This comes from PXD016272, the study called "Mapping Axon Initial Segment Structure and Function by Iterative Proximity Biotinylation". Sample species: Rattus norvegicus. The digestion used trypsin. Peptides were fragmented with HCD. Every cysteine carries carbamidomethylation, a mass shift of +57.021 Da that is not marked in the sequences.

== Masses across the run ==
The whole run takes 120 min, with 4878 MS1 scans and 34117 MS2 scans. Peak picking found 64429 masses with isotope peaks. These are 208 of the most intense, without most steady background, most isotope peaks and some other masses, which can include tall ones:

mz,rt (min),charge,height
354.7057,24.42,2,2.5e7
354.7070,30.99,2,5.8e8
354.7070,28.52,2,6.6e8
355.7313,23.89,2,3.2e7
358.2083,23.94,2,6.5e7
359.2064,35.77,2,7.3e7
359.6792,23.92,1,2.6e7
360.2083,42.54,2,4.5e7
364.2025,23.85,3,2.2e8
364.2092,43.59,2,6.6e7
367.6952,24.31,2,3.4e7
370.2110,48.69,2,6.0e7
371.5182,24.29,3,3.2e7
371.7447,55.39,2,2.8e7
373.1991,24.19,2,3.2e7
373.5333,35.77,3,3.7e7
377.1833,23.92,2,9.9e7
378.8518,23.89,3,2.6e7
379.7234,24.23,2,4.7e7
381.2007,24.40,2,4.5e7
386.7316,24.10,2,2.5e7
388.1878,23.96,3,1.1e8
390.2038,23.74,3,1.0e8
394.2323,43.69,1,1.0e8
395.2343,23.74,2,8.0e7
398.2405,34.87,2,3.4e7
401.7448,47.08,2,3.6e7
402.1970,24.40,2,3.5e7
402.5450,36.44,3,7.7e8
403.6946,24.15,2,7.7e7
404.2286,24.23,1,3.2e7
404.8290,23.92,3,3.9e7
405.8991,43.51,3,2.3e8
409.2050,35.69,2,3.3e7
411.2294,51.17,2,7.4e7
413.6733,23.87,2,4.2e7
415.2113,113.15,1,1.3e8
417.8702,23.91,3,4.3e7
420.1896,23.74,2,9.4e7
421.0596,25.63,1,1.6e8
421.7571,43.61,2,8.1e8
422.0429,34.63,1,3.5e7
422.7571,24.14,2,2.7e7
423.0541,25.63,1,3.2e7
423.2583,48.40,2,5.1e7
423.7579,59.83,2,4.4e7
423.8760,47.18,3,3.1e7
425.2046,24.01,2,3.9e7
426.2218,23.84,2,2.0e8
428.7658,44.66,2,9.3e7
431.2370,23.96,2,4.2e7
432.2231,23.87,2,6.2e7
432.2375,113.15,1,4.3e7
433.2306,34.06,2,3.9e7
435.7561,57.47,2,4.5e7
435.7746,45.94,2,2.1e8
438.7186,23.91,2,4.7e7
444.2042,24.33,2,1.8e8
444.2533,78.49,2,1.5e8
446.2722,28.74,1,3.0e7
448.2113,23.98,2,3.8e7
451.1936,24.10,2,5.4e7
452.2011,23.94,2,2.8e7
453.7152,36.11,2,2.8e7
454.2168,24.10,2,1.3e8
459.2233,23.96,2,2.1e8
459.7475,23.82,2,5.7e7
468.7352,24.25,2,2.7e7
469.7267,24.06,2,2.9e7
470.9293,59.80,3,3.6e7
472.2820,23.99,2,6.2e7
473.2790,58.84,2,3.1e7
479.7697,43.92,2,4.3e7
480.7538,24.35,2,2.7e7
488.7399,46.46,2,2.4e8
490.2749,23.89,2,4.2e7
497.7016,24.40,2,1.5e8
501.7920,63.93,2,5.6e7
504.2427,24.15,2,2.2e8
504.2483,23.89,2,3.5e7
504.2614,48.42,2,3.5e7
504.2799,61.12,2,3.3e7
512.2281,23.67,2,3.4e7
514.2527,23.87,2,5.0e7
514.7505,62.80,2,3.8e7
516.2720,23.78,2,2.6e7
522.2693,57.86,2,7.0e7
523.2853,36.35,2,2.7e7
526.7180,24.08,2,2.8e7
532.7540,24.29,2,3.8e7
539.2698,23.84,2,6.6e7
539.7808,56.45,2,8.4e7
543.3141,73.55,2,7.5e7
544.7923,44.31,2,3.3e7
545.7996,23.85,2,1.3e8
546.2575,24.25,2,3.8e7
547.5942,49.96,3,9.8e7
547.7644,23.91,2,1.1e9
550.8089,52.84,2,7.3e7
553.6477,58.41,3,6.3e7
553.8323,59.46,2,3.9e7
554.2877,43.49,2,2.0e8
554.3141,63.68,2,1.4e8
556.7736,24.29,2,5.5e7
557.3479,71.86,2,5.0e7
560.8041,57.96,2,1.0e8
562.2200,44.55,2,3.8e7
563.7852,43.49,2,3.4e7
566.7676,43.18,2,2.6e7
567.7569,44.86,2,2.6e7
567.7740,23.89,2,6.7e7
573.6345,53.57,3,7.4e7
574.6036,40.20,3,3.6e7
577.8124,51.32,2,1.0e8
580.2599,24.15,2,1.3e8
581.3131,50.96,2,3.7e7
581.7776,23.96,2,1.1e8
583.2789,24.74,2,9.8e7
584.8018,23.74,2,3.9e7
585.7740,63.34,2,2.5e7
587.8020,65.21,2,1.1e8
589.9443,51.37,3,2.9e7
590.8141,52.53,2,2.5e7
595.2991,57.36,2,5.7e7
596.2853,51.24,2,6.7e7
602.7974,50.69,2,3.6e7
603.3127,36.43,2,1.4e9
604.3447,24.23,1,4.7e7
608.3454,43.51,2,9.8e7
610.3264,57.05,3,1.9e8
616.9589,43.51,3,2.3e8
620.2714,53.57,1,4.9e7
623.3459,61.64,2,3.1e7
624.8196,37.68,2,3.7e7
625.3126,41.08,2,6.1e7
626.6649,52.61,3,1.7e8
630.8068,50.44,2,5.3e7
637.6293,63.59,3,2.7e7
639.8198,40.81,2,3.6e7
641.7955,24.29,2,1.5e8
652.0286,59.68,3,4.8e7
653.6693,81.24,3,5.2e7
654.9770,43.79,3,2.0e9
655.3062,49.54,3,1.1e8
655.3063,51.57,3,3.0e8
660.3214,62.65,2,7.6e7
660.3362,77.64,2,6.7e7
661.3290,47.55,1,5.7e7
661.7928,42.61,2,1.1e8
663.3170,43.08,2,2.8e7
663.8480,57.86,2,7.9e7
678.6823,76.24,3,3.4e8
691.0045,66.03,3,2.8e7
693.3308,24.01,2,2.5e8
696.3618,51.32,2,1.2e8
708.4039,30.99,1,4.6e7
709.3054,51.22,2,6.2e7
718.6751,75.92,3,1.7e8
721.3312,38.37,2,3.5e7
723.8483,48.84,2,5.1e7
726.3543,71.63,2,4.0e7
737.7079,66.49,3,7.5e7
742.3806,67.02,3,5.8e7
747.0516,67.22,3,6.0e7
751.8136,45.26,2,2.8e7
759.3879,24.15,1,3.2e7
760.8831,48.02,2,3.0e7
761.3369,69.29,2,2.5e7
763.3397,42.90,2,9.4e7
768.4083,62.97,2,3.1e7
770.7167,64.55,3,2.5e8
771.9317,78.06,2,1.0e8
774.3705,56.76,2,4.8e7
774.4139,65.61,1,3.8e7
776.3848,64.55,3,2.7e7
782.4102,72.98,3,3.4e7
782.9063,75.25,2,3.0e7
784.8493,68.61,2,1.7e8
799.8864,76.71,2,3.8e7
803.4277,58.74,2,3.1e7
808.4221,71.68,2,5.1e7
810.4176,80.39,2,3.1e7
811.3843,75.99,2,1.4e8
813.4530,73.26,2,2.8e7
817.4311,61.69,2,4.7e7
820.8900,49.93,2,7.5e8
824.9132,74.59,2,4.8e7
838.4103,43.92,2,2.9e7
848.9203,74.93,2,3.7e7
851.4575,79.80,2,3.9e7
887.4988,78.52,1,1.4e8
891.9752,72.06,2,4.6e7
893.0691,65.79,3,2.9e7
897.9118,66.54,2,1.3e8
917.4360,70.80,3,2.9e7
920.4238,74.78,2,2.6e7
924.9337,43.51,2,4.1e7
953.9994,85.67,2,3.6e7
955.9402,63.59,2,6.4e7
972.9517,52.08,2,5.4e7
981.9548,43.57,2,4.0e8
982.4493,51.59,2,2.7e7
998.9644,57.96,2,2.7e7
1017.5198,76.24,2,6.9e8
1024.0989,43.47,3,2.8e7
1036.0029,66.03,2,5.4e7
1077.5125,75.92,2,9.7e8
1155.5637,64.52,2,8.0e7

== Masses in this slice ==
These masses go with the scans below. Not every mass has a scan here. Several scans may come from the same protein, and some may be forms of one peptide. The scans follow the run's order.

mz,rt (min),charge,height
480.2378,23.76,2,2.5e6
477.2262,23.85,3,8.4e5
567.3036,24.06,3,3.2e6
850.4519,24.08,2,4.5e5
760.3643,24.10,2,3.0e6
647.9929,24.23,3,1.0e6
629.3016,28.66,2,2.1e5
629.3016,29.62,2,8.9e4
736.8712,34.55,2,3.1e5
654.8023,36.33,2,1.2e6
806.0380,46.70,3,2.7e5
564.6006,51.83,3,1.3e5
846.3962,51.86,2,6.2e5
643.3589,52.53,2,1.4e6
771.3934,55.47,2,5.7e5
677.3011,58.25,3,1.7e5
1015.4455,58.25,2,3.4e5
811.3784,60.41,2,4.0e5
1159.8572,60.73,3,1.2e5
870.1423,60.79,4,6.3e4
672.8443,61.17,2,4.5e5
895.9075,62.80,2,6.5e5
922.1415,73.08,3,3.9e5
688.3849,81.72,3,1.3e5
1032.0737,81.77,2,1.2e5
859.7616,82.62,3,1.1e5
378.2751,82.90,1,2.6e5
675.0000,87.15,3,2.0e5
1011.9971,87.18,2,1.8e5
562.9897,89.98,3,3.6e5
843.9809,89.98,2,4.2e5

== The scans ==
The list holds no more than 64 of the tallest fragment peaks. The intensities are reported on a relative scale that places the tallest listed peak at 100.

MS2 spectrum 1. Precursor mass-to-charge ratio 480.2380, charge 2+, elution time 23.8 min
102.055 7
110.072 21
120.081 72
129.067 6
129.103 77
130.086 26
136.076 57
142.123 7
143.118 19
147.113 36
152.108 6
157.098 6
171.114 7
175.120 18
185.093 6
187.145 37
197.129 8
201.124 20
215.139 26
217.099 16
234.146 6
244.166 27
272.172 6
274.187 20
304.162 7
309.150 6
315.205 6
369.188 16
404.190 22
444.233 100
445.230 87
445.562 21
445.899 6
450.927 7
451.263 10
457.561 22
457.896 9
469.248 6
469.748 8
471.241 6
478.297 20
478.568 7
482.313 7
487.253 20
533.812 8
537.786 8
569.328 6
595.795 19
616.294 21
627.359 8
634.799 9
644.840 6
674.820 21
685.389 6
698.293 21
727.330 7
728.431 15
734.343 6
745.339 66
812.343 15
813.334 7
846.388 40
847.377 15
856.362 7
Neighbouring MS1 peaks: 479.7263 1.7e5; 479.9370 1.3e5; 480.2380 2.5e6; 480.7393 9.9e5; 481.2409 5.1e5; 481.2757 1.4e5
Proposed peptide: LTEEGDAPK (prob. 99%)
Marked peaks:
102.055: imm(E)
129.103: y1-H2O
130.086: y1-NH3
147.113: y1
187.145: a2
197.129: b2-H2O
215.139: b2
244.166: y2
315.205: y3
487.253: y5
616.294: y6
727.330: y7-H2O
745.339: y7
846.388: y8

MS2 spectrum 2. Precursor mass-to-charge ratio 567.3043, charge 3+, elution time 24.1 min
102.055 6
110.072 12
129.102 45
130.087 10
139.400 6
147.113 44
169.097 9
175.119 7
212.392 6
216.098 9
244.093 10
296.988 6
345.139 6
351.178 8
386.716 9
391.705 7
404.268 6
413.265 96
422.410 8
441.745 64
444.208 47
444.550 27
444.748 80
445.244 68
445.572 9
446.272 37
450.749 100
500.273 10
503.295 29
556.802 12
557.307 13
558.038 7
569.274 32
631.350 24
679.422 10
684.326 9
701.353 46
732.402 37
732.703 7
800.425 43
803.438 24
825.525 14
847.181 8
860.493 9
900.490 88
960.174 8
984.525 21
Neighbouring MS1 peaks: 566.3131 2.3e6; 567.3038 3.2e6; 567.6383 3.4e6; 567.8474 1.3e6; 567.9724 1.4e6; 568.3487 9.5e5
Proposed peptide: VKEESQVPATQTVQR (prob. 99%)
Marked peaks:
102.055: imm(E)
169.097: int PA
175.119: y1
216.098: int SQ
345.139: int ESQ
351.178: b6 2+
391.705: b7-H2O 2+
441.745: y8-H2O 2+
444.208: int ESQV
450.749: y8 2+
503.295: y4
631.350: y5
684.326: b6-NH3
701.353: b6
732.402: y6
803.438: y7
900.490: y8

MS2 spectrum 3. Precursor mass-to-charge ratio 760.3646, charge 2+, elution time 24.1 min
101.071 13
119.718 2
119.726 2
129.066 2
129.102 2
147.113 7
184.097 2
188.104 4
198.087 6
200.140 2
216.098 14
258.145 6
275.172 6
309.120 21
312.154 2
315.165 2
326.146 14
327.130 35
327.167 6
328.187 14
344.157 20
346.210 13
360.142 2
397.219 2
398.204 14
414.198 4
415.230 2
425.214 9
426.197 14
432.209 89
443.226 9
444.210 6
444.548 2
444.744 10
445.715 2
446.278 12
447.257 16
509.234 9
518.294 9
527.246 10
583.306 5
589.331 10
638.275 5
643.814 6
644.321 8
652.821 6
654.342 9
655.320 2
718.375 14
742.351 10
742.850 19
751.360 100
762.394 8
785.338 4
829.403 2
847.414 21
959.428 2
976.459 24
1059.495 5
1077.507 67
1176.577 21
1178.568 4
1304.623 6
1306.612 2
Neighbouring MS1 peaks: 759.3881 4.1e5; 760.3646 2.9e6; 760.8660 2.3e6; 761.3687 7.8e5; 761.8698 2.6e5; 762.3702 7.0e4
Proposed peptide: QSQVTEEEAATAQK (prob. 99%)
Marked peaks:
101.071: a1
129.102: y1-H2O
147.113: y1
188.104: a2
198.087: b2-H2O
216.098: b2
258.145: y2-NH3
275.172: y2
315.165: int SQV
326.146: b3-H2O
327.130: b3-NH3
344.157: b3
346.210: y3
360.142: int TEE
415.230: a4
425.214: b4-H2O
426.197: b4-NH3
443.226: b4
447.257: y4
518.294: y5
527.246: b5-NH3
589.331: y6
643.814: y12-H2O 2+
644.321: y12-H2O 2+ isotope
652.821: y12 2+
718.375: y7
751.360: prec-H2O 2+
785.338: b7-NH3
829.403: y8-H2O
847.414: y8
959.428: y9-NH3
976.459: y9
1059.495: y10-H2O
1077.507: y10
1176.577: y11
1304.623: y12

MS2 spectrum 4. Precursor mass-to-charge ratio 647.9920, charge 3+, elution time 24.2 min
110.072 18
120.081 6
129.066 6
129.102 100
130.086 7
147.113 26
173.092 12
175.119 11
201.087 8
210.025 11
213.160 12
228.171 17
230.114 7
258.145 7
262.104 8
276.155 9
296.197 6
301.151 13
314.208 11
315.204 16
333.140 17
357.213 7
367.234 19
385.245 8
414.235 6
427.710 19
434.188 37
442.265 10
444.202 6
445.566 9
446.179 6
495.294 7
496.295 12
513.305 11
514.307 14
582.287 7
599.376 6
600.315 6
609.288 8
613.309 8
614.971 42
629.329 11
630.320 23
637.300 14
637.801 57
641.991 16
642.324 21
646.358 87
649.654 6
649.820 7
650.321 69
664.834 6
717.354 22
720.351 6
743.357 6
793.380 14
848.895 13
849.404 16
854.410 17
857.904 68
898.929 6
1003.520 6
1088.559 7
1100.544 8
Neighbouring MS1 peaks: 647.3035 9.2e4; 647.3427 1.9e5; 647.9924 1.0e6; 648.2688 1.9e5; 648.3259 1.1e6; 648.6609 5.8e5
Proposed peptide: VKEEQEVFVHSGPNSQK (prob. 99%)
Marked peaks:
110.072: imm(H)
120.081: imm(F)
129.102: y1-H2O
130.086: y1-NH3
147.113: y1
173.092: y3-NH3 2+
228.171: b2
230.114: y4-NH3 2+
258.145: y2-NH3
357.213: b3
427.710: y8 2+
600.315: y11 2+
613.309: b10 2+
614.971: y16 3+
630.320: y6
641.991: prec-H2O 3+
642.324: prec-NH3 3+
664.834: y12 2+
717.354: y7
720.351: y13-NH3 2+
743.357: b6
793.380: y14 2+
848.895: y15-H2O 2+
849.404: y15-H2O 2+ isotope
854.410: y8
857.904: y15 2+
1088.559: b9
1100.544: y10

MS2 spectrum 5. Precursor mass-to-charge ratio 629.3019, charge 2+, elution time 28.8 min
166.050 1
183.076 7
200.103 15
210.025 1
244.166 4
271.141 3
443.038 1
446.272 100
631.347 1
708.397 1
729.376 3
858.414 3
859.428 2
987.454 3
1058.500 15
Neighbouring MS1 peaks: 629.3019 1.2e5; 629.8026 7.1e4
Proposed peptide: AQAEEDLQEPK (prob. 99%)
Marked peaks:
183.076: b2-NH3
200.103: b2
244.166: y2
271.141: b3
729.376: y6
858.414: y7
987.454: y8
1058.500: y9

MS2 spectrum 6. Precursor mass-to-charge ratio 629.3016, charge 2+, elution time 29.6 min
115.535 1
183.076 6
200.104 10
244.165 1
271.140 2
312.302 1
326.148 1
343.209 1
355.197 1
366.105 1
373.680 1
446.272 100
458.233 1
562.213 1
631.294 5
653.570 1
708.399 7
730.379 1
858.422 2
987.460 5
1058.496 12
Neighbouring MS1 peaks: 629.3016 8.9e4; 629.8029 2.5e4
The same precursor as scan 5. The peaks in common include that scan's b2, b3, y2, y7, y8 and y9.
Proposed peptide: AQAEEDLQEPK (prob. 90%)
Marked peaks:
183.076: b2-NH3
200.104: b2
244.165: y2
271.140: b3
355.197: y3-H2O
858.422: y7
987.460: y8
1058.496: y9

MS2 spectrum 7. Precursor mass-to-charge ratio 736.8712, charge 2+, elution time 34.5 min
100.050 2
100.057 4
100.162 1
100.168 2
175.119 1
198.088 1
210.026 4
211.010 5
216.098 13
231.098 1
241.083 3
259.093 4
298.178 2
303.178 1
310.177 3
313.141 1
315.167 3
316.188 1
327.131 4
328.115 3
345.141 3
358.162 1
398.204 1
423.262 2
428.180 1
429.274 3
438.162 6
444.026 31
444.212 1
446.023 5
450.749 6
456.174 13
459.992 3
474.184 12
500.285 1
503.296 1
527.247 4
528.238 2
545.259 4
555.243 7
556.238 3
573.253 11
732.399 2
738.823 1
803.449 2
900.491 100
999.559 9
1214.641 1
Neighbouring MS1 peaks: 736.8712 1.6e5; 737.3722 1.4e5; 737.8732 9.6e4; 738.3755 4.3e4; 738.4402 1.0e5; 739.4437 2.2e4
Against scan 2, this peptide measures about 227.16 Da lighter. Shared peaks include scan 2's y1, y4, y6, y8 and y8 2+. Shifted by that mass: that scan's b6 to 474.184 (b4 here).
Proposed peptide: EESQVPATQTVQR (prob. 99%)
Marked peaks:
175.119: y1
198.088: int SQ-H2O
216.098: int SQ
231.098: a2
241.083: b2-H2O
259.093: b2
303.178: y2
315.167: int SQV
327.131: int ESQ-H2O
328.115: b3-H2O
345.141: int ESQ
398.204: int PATQ
444.212: int ESQV
450.749: y8 2+
456.174: b4-H2O
474.184: b4
500.285: y9 2+
503.296: y4
545.259: a5
555.243: b5-H2O
573.253: b5
732.399: y6
900.491: y8
999.559: y9
1214.641: y11

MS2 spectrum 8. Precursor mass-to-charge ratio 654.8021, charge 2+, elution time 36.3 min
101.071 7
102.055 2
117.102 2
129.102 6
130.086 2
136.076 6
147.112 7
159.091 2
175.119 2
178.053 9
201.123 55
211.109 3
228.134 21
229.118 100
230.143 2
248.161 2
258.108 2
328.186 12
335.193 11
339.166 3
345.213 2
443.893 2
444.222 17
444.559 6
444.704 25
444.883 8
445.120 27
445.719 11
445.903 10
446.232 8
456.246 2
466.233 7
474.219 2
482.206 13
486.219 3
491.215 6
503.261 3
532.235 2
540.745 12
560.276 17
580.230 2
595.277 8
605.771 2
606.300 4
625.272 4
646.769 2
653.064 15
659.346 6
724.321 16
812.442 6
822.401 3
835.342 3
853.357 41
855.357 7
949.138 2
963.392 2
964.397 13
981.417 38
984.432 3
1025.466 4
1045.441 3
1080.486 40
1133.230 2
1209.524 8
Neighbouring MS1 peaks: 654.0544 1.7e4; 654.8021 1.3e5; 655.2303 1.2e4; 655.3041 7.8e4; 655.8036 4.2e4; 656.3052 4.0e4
Proposed peptide: VEVQEEEMSTK (prob. 99%)
Marked peaks:
101.071: imm(Q)
102.055: imm(E)
129.102: y1-H2O
130.086: y1-NH3
147.112: y1
201.123: a2
211.109: b2-H2O
228.134: int VQ
229.118: b2
248.161: y2
258.108: int QE
328.186: b3
335.193: y3
456.246: b4
466.233: y4
482.206: y8-H2O 2+
486.219: int EVQE
491.215: y8 2+
532.235: y9-NH3 2+
540.745: y9 2+
595.277: y5
724.321: y6
835.342: y7-H2O
853.357: y7
963.392: y8-H2O
964.397: y8-NH3
981.417: y8
1080.486: y9
1209.524: y10

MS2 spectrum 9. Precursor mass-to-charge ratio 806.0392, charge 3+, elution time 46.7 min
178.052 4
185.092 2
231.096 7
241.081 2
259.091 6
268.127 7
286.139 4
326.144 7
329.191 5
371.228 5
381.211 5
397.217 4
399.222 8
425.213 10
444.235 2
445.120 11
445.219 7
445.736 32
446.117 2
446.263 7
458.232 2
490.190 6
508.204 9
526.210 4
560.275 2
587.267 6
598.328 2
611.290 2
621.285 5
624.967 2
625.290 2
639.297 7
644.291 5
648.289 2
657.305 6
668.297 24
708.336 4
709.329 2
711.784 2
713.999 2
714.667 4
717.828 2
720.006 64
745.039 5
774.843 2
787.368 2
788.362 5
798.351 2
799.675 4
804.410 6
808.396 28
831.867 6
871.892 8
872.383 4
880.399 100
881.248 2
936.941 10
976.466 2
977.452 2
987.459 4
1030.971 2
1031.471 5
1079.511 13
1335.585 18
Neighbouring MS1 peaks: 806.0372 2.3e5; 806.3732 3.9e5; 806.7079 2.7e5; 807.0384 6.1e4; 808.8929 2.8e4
Proposed peptide: EEPSTLPNNVPAQEEHGEEPGR (prob. 99%)
Marked peaks:
185.092: int PS
231.096: a2
241.081: b2-H2O
259.091: b2
268.127: int PST-H2O
286.139: int PST
326.144: int PNN
329.191: y3
399.222: int PSTL
425.213: int PNNV
458.232: y4
526.210: b5-H2O
587.267: y5
639.297: b6-H2O
644.291: y6
657.305: b6
668.297: y12 2+
717.828: y13 2+
720.006: y20 3+
774.843: y14 2+
831.867: y15 2+
871.892: y16-NH3 2+
880.399: y16 2+
936.941: y17 2+
987.459: y18 2+
1030.971: y19 2+
1079.511: y20 2+
1335.585: y12

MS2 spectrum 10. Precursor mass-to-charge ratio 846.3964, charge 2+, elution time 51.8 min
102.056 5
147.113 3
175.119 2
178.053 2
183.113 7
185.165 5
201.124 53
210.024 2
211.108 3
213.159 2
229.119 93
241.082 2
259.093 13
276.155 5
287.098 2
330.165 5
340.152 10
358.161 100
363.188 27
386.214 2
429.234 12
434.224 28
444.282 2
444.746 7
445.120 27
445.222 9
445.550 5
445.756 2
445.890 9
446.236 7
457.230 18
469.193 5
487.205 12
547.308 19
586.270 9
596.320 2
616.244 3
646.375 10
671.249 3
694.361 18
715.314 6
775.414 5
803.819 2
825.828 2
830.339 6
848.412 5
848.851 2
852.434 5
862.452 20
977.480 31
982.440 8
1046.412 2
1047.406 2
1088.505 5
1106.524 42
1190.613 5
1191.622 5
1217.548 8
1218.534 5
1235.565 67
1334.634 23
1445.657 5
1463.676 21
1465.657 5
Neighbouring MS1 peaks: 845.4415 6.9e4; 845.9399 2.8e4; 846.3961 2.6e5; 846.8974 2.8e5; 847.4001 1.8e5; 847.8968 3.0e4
Proposed peptide: VEEVEEDSEVLASEK (prob. 99%)
Marked peaks:
102.056: imm(E)
147.113: y1
185.165: int VL-CO
201.124: a2
211.108: b2-H2O
213.159: int VL
229.119: b2
241.082: int EE-H2O
259.093: int EE
276.155: y2
330.165: a3
340.152: b3-H2O
358.161: b3
363.188: y3
429.234: a4
434.224: y4
457.230: b4
487.205: int EEVE
547.308: y5
586.270: b5
646.375: y6
715.314: b6
775.414: y7
830.339: b7
862.452: y8
977.480: y9
1046.412: b9
1047.406: b9 isotope
1088.505: y10-H2O
1106.524: y10
1217.548: y11-H2O
1218.534: y11-NH3
1235.565: y11
1334.634: y12
1445.657: y13-H2O
1463.676: y13

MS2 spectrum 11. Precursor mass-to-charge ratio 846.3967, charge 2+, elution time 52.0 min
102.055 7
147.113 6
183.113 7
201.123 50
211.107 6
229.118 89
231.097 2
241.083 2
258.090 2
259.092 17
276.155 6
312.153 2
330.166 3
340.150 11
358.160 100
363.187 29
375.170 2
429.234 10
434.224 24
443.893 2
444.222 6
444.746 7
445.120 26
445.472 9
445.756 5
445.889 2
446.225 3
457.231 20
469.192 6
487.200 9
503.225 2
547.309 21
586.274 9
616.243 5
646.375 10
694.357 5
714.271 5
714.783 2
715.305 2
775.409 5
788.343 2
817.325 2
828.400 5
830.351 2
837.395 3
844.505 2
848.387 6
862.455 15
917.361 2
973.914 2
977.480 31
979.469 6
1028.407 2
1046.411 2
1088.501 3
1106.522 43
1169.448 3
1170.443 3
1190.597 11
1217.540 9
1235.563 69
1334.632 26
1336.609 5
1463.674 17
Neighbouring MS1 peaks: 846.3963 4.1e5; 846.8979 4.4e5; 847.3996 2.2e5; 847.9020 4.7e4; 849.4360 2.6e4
The same precursor as scan 10 and at about the same time. The peaks in common include that scan's y5, y6, y8, y9, y10, y11, y12 and y13.
Proposed peptide: VEEVEEDSEVLASEK (prob. 99%)
Marked peaks:
102.055: imm(E)
147.113: y1
201.123: a2
211.107: b2-H2O
229.118: b2
231.097: int EE-CO
241.083: int EE-H2O
259.092: int EE
276.155: y2
330.166: a3
340.150: b3-H2O
358.160: b3
363.187: y3
429.234: a4
434.224: y4
457.231: b4
487.200: int EEVE
547.309: y5
586.274: b5
646.375: y6
715.305: b6
788.343: y14-NH3 2+
830.351: b7
837.395: prec-H2O 2+
862.455: y8
917.361: b8
977.480: y9
1028.407: b9-H2O
1046.411: b9
1088.501: y10-H2O
1106.522: y10
1217.540: y11-H2O
1235.563: y11
1334.632: y12
1463.674: y13

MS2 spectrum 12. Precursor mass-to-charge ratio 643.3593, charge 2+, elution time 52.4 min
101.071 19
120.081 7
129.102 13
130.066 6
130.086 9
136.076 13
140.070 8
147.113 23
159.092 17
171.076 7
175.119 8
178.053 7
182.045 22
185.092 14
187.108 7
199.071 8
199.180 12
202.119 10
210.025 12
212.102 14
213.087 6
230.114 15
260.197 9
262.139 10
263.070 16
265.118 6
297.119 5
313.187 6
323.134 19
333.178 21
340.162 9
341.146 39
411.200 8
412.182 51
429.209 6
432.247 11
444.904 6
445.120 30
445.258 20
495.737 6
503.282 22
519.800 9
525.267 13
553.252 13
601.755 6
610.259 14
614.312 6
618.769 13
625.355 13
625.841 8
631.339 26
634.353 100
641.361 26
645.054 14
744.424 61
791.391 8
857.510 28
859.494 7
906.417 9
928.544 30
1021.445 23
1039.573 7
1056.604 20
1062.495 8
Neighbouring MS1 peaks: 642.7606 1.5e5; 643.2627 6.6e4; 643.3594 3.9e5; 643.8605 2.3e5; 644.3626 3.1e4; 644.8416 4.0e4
Proposed peptide: QTQAILQAVADK (prob. 99%)
Marked peaks:
101.071: a1
129.102: y1-H2O
130.086: y1-NH3
147.113: y1
202.119: a2
212.102: b2-H2O
213.087: b2-NH3
230.114: b2
262.139: y2
313.187: int QAI
333.178: y3
340.162: b3-H2O
341.146: b3-NH3
411.200: b4-H2O
412.182: b4-NH3
429.209: b4
432.247: y4
503.282: y5
519.800: y10-H2O 2+
525.267: b5-NH3
614.312: y6-NH3
631.339: y6
634.353: prec-H2O 2+
744.424: y7
857.510: y8
928.544: y9
1039.573: y10-NH3
1056.604: y10

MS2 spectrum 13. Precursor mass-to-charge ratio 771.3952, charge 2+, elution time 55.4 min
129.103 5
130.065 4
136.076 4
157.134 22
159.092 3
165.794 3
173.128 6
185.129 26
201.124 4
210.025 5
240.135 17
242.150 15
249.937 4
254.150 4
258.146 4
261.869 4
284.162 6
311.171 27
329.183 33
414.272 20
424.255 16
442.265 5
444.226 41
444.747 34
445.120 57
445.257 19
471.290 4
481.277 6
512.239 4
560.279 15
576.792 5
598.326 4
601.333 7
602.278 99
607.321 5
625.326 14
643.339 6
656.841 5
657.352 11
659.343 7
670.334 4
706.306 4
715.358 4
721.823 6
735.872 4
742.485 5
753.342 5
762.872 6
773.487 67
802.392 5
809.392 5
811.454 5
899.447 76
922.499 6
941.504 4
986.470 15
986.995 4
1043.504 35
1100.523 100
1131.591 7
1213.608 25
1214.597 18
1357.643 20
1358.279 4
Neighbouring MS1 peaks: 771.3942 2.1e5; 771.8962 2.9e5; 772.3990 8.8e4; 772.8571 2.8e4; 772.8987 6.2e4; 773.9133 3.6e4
Proposed peptide: ALGSLGGSPSLPDQDK (prob. 99%)
Marked peaks:
129.103: y1-H2O
157.134: a2
173.128: int SL-CO
185.129: b2
201.124: int SL
240.135: int LGS-H2O
242.150: b3
258.146: int LGS
311.171: b4-H2O
329.183: b4
414.272: a5
424.255: b5-H2O
442.265: b5
481.277: b6-H2O
602.278: y5
625.326: b8-H2O
643.339: b8
670.334: y14-H2O 2+
715.358: y6
735.872: y15 2+
762.872: prec-NH3 2+
802.392: y7
899.447: y8
922.499: b11-H2O
986.470: y9
1043.504: y10
1100.523: y11
1213.608: y12
1357.643: y14

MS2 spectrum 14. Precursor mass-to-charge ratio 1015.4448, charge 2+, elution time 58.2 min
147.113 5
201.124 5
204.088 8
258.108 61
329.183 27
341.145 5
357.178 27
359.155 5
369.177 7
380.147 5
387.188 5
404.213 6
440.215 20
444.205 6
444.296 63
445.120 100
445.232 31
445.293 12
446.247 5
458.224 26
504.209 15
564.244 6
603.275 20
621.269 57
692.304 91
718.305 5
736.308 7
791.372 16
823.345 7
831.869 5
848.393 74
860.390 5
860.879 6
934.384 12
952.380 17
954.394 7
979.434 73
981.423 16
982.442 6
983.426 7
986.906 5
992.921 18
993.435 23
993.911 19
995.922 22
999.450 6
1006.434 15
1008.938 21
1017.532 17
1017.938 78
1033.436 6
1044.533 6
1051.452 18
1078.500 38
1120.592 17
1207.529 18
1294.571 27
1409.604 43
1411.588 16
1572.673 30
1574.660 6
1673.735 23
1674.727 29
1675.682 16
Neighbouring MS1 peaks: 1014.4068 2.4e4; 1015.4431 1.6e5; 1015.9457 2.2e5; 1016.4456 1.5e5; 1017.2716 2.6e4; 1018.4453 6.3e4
Proposed peptide: AADVTYDSEVMGVAGCQEK (prob. 99%)
Marked peaks:
147.113: y1
201.124: int VT
258.108: b3
329.183: a4
357.178: b4
380.147: int TYD
387.188: y3-NH3
404.213: y3
440.215: b5-H2O
458.224: b5
564.244: y4
603.275: b6-H2O
621.269: y5
692.304: y6
718.305: b7-H2O
736.308: b7
791.372: y7
823.345: b8
848.393: y8
934.384: b9-H2O
952.380: b9
979.434: y9
1006.434: prec-H2O 2+
1033.436: b10-H2O
1051.452: b10
1078.500: y10
1207.529: y11
1294.571: y12
1572.673: y14
1673.735: y15
1674.727: y15 isotope

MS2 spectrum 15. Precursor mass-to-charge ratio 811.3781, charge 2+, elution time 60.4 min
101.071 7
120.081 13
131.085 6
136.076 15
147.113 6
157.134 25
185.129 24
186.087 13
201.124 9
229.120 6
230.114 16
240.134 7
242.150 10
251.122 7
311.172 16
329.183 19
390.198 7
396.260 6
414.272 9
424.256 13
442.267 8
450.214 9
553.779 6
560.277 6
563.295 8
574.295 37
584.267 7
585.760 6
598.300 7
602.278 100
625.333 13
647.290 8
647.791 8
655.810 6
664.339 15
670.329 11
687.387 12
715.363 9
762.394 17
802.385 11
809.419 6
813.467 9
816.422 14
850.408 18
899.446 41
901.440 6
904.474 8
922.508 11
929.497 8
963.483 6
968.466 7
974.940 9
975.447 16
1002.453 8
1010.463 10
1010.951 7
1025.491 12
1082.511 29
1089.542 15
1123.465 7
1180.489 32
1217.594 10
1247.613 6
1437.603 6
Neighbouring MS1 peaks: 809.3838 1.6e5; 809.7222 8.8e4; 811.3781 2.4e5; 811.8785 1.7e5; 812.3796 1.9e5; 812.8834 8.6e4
Against scan 13, this peptide measures about 79.97 Da heavier. Shared peaks include that scan's b2, b3, b4, b5, y5, y6 and y8. Shifted by that mass: that scan's y10 to 1123.465, y11 to 1180.489.
Proposed peptide: ALGSLGGS(ph)PSLPDQDK (prob. 98%)
Marked peaks:
101.071: imm(Q)
147.113: y1
157.134: a2
185.129: b2
201.124: int SL
242.150: b3
311.172: b4-H2O
329.183: b4
390.198: y3
414.272: a5
424.256: b5-H2O
442.267: b5
584.267: y5-H2O
598.300: y12-H3PO4 2+
602.278: y5
625.333: b8-H3PO4
647.290: y12 2+
647.791: y12 2+ isotope
670.329: y14-H3PO4 2+
715.363: y6
762.394: prec-H3PO4 2+
809.419: b10-H3PO4
899.446: y8
922.508: b11-H3PO4
968.466: y9-H3PO4
1025.491: y10-H3PO4
1082.511: y11-H3PO4
1123.465: y10
1180.489: y11

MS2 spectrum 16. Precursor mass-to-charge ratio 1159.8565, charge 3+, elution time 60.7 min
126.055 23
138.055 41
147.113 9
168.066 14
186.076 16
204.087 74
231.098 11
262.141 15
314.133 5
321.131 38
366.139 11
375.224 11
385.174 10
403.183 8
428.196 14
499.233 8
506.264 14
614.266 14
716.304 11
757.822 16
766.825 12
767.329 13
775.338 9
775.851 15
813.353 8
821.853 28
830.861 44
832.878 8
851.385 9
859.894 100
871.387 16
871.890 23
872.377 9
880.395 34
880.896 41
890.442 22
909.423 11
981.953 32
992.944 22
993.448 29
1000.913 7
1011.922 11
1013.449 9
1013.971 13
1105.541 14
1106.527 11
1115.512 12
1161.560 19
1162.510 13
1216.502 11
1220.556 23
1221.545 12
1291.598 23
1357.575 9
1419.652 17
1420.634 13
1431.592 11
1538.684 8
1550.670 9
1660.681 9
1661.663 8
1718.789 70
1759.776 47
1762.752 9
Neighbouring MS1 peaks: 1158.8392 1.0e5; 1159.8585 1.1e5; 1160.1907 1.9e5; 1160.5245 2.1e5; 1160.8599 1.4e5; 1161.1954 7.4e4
Proposed peptide: TETAPETHAYDSQTQVPAMQADSQGAQQMLDK (prob. 99%)
Marked peaks:
147.113: y1
231.098: b2
262.141: y2
314.133: b3-H2O
375.224: y3
385.174: b4-H2O
403.183: b4
428.196: int PAMQ
499.233: int PAMQA
506.264: y4
716.304: b13 2+
757.822: b14-H2O 2+
766.825: b14 2+
767.329: y14-NH3 2+
775.851: y14 2+
821.853: b15-H2O 2+
830.861: b15 2+
851.385: y16-NH3 2+
859.894: y16 2+
871.387: b16-H2O 2+
871.890: b16-NH3 2+
880.395: b16 2+
880.896: b16 2+ isotope
890.442: y8
909.423: y17 2+
1105.541: y10
1216.502: b11
1220.556: y11
1221.545: b23-H2O 2+
1291.598: y12
1419.652: y13
1431.592: b13
1550.670: y14
1660.681: b15
1718.789: y16
1759.776: b16

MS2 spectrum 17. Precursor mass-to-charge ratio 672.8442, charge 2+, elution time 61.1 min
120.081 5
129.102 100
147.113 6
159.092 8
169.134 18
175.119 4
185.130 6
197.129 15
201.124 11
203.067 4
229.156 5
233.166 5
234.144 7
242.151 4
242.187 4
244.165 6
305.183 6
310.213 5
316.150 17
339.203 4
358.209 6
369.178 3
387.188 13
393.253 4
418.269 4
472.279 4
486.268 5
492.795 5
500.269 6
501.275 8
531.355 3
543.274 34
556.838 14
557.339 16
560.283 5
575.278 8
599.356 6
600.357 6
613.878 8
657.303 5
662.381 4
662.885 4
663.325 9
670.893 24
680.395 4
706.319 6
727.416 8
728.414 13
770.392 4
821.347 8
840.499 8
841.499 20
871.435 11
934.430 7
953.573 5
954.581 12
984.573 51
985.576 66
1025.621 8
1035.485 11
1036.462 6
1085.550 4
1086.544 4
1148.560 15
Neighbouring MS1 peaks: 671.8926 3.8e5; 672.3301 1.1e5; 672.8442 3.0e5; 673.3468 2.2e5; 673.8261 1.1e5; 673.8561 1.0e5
Proposed peptide: PVLTLDMPSSER (prob. 90%)
Marked peaks:
169.134: a2
175.119: y1
197.129: b2
310.213: b3
393.253: b4-H2O
575.278: y5
706.319: y6
821.347: y7
934.430: y8
1035.485: y9
1148.560: y10

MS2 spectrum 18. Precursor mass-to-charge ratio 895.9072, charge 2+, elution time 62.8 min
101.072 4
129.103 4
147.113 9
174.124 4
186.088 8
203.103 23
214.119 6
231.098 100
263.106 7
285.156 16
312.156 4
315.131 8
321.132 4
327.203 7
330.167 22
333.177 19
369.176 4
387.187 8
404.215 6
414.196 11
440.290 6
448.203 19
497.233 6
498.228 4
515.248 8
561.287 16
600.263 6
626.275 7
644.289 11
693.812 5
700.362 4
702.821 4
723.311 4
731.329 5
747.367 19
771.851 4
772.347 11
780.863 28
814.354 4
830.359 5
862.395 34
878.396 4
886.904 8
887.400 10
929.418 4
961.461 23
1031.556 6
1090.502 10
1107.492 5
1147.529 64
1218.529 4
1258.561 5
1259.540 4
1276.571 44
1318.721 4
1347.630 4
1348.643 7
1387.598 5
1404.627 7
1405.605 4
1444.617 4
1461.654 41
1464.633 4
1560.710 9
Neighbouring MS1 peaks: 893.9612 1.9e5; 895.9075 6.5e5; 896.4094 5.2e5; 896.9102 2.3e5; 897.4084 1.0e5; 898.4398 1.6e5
Proposed peptide: TEVGQEGEVDWLDGEK (prob. 99%)
Marked peaks:
101.072: imm(Q)
129.103: y1-H2O
147.113: y1
186.088: int GQ
203.103: a2
231.098: b2
285.156: int VGQ
312.156: b3-H2O
315.131: int GQE
330.167: b3
333.177: y3
369.176: b4-H2O
387.187: b4
414.196: int EVGQ
448.203: y4
497.233: b5-H2O
515.248: b5
561.287: y5
626.275: b6-H2O
644.289: b6
693.812: y12-H2O 2+
702.821: y12 2+
731.329: y13 2+
747.367: y6
771.851: y14-H2O 2+
772.347: y14-NH3 2+
780.863: y14 2+
830.359: b8
862.395: y7
886.904: prec-H2O 2+
887.400: prec-NH3 2+
929.418: b9
961.461: y8
1090.502: y9
1147.529: y10
1258.561: y11-H2O
1259.540: y11-NH3
1276.571: y11
1387.598: y12-NH3
1404.627: y12
1444.617: y13-NH3
1461.654: y13
1560.710: y14

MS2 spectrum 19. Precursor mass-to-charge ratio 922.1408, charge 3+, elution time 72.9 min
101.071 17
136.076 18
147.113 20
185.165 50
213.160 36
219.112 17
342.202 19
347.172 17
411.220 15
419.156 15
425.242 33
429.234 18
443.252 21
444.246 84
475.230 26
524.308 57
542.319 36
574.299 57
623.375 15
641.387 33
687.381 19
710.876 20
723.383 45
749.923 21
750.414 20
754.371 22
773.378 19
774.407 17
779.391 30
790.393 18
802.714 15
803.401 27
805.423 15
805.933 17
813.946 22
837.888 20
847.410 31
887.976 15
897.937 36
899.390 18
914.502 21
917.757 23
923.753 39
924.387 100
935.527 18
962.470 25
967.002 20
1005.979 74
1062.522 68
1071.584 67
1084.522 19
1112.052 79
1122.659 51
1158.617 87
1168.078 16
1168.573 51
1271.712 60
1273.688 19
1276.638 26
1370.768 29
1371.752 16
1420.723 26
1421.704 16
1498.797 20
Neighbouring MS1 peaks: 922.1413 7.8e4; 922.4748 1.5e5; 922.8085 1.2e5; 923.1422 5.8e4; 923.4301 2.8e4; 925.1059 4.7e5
Proposed peptide: VIETVVISETGESPECVGAHLLPAEK (prob. 99%)
Marked peaks:
147.113: y1
185.165: a2
213.160: b2
342.202: b3
425.242: b4-H2O
429.234: int ETVV
443.252: b4
444.246: y4
524.308: b5-H2O
542.319: b5
623.375: b6-H2O
641.387: b6
710.876: y13 2+
754.371: y14 2+
847.410: y16 2+
897.937: y17 2+
935.527: y9
962.470: y18 2+
1005.979: y19 2+
1062.522: y20 2+
1071.584: b10
1112.052: y21 2+
1276.638: y24 2+
1420.723: y13

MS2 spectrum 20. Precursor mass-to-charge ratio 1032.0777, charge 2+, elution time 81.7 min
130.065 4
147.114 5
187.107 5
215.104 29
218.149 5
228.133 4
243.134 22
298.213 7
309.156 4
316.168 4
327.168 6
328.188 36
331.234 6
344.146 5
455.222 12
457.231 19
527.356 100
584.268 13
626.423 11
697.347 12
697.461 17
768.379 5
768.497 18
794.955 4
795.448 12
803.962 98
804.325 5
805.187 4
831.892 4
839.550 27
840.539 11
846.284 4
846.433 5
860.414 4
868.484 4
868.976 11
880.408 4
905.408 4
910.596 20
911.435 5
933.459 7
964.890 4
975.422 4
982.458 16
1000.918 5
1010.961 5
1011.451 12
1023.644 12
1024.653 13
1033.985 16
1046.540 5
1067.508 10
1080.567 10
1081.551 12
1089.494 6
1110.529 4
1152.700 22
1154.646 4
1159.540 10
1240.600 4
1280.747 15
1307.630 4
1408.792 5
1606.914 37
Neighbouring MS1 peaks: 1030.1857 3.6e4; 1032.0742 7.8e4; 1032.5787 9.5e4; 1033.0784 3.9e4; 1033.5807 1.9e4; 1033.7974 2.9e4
Proposed peptide: DVLEPTQQELAAAAVPVLAK (prob. 99%)
Marked peaks:
147.114: y1
187.107: a2
215.104: b2
218.149: y2
243.134: int LE
309.156: int PTQ-H2O
327.168: int PTQ
328.188: b3
331.234: y3
455.222: int PTQQ
457.231: b4
527.356: y5
584.268: int PTQQE
626.423: y6
697.347: int PTQQEL
697.461: y7
768.497: y8
794.955: y16-H2O 2+
795.448: y16-NH3 2+
803.962: y16 2+
868.484: y17 2+
911.435: b8
1023.644: y11
1024.653: y11 isotope
1152.700: y12
1280.747: y13
1606.914: y16

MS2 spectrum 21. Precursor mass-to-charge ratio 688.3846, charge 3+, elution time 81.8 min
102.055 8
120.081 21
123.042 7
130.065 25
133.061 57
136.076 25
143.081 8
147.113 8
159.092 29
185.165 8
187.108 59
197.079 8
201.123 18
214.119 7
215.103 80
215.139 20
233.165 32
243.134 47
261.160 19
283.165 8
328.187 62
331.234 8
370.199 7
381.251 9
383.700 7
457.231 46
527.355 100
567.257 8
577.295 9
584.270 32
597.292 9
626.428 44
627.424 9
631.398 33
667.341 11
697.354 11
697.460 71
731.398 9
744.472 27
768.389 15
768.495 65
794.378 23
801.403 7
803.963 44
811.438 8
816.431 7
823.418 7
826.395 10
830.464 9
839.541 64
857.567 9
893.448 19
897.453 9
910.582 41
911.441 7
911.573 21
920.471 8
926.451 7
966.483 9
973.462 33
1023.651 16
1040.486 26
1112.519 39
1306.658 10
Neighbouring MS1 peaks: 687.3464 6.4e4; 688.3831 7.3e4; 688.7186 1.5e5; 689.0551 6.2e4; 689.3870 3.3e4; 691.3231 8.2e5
The same neutral mass as scan 20, at another charge and at about the same time. The peaks in common include that scan's y1, y3, y5, y6, y7, y8, y11 and y16 2+.
Proposed peptide: DVLEPTQQELAAAAVPVLAK (prob. 99%)
Marked peaks:
102.055: imm(E)
143.081: int AA
147.113: y1
187.108: a2
201.123: y2-NH3
214.119: int AAA
215.103: b2
215.139: int LE-CO
243.134: int LE
328.187: b3
331.234: y3
381.251: int PVLA
457.231: b4
527.355: y5
584.270: int PTQQE
626.428: y6
697.354: int PTQQEL
697.460: y7
768.495: y8
803.963: y16 2+
839.541: y9
893.448: b8-H2O
910.582: y10
911.441: b8
1023.651: y11
1040.486: b9

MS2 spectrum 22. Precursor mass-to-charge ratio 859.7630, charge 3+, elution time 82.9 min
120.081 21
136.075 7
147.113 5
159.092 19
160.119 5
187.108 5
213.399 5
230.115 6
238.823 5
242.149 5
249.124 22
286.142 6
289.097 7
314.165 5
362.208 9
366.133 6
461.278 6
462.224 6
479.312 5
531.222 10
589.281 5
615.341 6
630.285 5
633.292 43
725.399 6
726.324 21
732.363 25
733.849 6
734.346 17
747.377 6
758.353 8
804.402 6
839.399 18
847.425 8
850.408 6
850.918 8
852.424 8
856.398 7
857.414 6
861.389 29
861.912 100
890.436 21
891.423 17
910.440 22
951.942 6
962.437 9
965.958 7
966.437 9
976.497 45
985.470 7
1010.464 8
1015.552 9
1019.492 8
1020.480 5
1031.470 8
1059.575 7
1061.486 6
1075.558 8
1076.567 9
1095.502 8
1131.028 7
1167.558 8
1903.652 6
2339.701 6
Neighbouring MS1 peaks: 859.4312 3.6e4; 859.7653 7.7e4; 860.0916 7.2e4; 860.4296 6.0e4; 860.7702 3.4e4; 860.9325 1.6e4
Proposed peptide: AGCIEVQVQSLDTTVTQTAEAVEK (prob. 90%)
Marked peaks:
147.113: y1
289.097: b3
531.222: b5
630.285: b6
747.377: y7
758.353: b7
839.399: b8-H2O
852.424: y16-NH3 2+
857.414: b8
976.497: y9
985.470: b9
1075.558: y10
1076.567: y10 isotope

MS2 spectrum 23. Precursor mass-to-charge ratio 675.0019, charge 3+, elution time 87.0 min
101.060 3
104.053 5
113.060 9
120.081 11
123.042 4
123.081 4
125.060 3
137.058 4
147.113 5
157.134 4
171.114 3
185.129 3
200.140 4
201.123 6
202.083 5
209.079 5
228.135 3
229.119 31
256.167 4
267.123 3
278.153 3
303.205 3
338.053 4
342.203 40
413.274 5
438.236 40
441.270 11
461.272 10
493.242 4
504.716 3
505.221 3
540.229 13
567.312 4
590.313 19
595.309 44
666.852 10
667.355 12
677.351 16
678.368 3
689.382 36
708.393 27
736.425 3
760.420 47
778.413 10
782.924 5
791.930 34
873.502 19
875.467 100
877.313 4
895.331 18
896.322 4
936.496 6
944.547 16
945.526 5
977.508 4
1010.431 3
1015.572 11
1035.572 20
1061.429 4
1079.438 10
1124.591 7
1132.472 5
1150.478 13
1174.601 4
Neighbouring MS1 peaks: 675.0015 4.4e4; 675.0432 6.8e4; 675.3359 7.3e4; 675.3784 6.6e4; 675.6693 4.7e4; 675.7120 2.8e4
Proposed peptide: SGGMGSASEMLAALAVESAGVK (prob. 99%)
Marked peaks:
104.053: imm(M)
147.113: y1
202.083: b3
228.135: int AGV
256.167: int LAA
303.205: y3
461.272: y5
590.313: y6
689.382: y7
760.420: y8
873.502: y9
877.313: b10-H2O
895.331: b10
944.547: y10
1015.572: y11
1061.429: b12-H2O
1079.438: b12
1132.472: b13-H2O
1150.478: b13
Further peaks fit a co-eluting peptide: VELVPPTLGEIPTAIQSMK (3+), giving b2 229.119, y2 278.153, b3 342.203, b4 441.270, y4 493.242, b7 736.425, y7 778.413, y8 875.467, b10 1035.572

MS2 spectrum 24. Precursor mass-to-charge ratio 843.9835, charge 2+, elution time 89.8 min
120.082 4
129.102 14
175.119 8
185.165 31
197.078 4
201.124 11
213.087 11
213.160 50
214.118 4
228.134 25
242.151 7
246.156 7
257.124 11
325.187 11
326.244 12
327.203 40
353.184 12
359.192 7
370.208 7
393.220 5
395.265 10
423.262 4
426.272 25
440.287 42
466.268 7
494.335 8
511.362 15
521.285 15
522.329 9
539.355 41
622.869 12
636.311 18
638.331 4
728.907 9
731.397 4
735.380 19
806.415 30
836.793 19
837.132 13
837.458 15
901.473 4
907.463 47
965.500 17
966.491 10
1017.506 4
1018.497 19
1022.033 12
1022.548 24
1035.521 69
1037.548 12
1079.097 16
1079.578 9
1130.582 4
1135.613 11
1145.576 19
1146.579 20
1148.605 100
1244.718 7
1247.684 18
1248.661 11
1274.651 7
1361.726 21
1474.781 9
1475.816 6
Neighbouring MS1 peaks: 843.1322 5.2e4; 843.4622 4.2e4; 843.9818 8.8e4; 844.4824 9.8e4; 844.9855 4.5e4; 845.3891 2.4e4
Proposed peptide: IVLNVIQTAVDQFAR (prob. 99%)
Marked peaks:
120.082: imm(F)
175.119: y1
185.165: a2
213.160: b2
214.118: int NV
228.134: int LN
242.151: int IQ
246.156: y2
326.244: b3
327.203: int VLN
393.220: y3
423.262: b4-NH3
426.272: int VLNV
440.287: b4
511.362: a5
521.285: y4
522.329: b5-NH3
539.355: b5
636.311: y5
735.380: y6
806.415: y7
907.463: y8
1017.506: y9-H2O
1018.497: y9-NH3
1035.521: y9
1148.605: y10
1247.684: y11
1361.726: y12

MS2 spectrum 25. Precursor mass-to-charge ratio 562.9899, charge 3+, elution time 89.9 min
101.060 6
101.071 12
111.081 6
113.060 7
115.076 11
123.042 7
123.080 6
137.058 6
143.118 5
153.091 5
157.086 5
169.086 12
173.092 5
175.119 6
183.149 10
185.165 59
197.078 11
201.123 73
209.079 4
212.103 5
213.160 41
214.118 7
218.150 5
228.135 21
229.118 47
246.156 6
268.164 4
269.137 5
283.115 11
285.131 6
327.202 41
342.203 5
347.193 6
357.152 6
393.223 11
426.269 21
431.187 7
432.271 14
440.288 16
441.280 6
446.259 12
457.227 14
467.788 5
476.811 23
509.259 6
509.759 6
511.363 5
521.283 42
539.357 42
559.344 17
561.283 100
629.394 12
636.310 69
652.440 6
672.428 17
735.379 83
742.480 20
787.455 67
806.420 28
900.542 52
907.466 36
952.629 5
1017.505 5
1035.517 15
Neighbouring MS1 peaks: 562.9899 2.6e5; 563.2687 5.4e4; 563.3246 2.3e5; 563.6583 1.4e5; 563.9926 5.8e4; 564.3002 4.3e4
The same neutral mass as scan 24, in a different charge state and at about the same time. Recurring here: that scan's y2, y3, y4, y5, y6, y7, y8 and y9.
Proposed peptide: IVLNVIQTAVDQFAR (prob. 99%)
Marked peaks:
101.071: imm(Q)
175.119: y1
185.165: a2
213.160: b2
246.156: y2
327.202: int VLN
393.223: y3
426.269: int VLNV
440.288: b4
509.259: y9-H2O 2+
509.759: y9-H2O 2+ isotope
511.363: a5
521.283: y4
539.357: b5
636.310: y5
652.440: b6
735.379: y6
806.420: y7
907.466: y8
1017.505: y9-H2O
1035.517: y9

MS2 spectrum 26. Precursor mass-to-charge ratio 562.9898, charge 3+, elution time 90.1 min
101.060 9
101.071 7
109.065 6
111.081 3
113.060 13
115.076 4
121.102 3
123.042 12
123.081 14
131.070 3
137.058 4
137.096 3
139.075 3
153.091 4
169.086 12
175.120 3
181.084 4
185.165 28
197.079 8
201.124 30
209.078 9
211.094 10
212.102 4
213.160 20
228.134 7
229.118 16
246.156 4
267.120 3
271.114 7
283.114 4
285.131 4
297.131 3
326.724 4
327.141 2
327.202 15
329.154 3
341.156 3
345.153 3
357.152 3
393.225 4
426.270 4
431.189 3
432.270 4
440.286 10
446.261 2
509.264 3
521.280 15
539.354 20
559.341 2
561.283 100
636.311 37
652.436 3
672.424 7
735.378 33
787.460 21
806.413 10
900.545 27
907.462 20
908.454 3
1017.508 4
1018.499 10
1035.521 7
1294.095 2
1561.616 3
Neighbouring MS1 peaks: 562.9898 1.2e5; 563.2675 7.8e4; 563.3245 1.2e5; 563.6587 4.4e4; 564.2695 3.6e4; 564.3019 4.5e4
The same precursor as scan 25 and at about the same time. The peaks in common include scan 25's y2, y3, y4, y5, y6, y7, y8 and y9.
Proposed peptide: IVLNVIQTAVDQFAR (prob. 98%)
Marked peaks:
101.071: imm(Q)
175.120: y1
185.165: a2
213.160: b2
246.156: y2
327.202: int VLN
393.225: y3
426.270: int VLNV
440.286: b4
509.264: y9-H2O 2+
521.280: y4
539.354: b5
636.311: y5
652.436: b6
735.378: y6
806.413: y7
907.462: y8
1017.508: y9-H2O
1018.499: y9-NH3
1035.521: y9

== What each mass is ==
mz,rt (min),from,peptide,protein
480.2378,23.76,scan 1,LTEEGDAPK,Akap12
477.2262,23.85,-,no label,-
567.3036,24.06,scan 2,VKEESQVPATQTVQR,Akap12
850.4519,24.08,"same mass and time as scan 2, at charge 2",VKEESQVPATQTVQR,Akap12
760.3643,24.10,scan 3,QSQVTEEEAATAQK,Akap12
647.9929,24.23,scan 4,VKEEQEVFVHSGPNSQK,Akap12
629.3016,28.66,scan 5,AQAEEDLQEPK,Akap12
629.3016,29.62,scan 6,AQAEEDLQEPK,Akap12
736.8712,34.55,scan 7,EESQVPATQTVQR,Akap12
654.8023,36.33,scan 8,VEVQEEEMSTK,Akap12
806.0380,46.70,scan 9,EEPSTLPNNVPAQEEHGEEPGR,Akap12
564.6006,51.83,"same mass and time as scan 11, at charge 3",VEEVEEDSEVLASEK,Akap12
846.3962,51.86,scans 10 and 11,VEEVEEDSEVLASEK,Akap12
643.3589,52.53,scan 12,QTQAILQAVADK,Akap12
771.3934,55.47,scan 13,ALGSLGGSPSLPDQDK,Akap12
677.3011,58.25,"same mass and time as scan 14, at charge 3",AADVTYDSEVMGVAGCQEK,Akap12
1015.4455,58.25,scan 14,AADVTYDSEVMGVAGCQEK,Akap12
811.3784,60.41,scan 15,ALGSLGGS(ph)PSLPDQDK,Akap12
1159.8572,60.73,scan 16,TETAPETHAYDSQTQVPAMQADSQGAQQMLDK,Akap12
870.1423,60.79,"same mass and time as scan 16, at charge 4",TETAPETHAYDSQTQVPAMQADSQGAQQMLDK,Akap12
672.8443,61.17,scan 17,PVLTLDMPSSER,Akap12
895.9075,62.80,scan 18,TEVGQEGEVDWLDGEK,Akap12
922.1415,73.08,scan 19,VIETVVISETGESPECVGAHLLPAEK,Akap12
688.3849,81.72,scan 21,DVLEPTQQELAAAAVPVLAK,Akap12
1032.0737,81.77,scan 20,DVLEPTQQELAAAAVPVLAK,Akap12
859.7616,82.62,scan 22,AGCIEVQVQSLDTTVTQTAEAVEK,Akap12
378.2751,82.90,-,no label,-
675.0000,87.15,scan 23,SGGMGSASEMLAALAVESAGVK,Akap12
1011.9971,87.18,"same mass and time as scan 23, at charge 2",SGGMGSASEMLAALAVESAGVK,Akap12
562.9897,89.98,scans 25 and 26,IVLNVIQTAVDQFAR,Akap12
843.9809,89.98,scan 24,IVLNVIQTAVDQFAR,Akap12

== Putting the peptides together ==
- Scans 1, 2, 3, 4, 5, 6, 7, 8, 9, 10, 11, 12, 13, 14, 15, 16, 17, 18, 19, 20, 21, 22, 23, 24, 25 and 26: 20 peptides of A-kinase anchor protein 12 (Akap12, Q5QD51). These scans cover residues 1017-1043, 1052-1066, 1173-1280, 1331-1342, 1345-1410, 1506-1552, 1575-1596, 1645-1664 and 1671-1681 of its 1687 residues.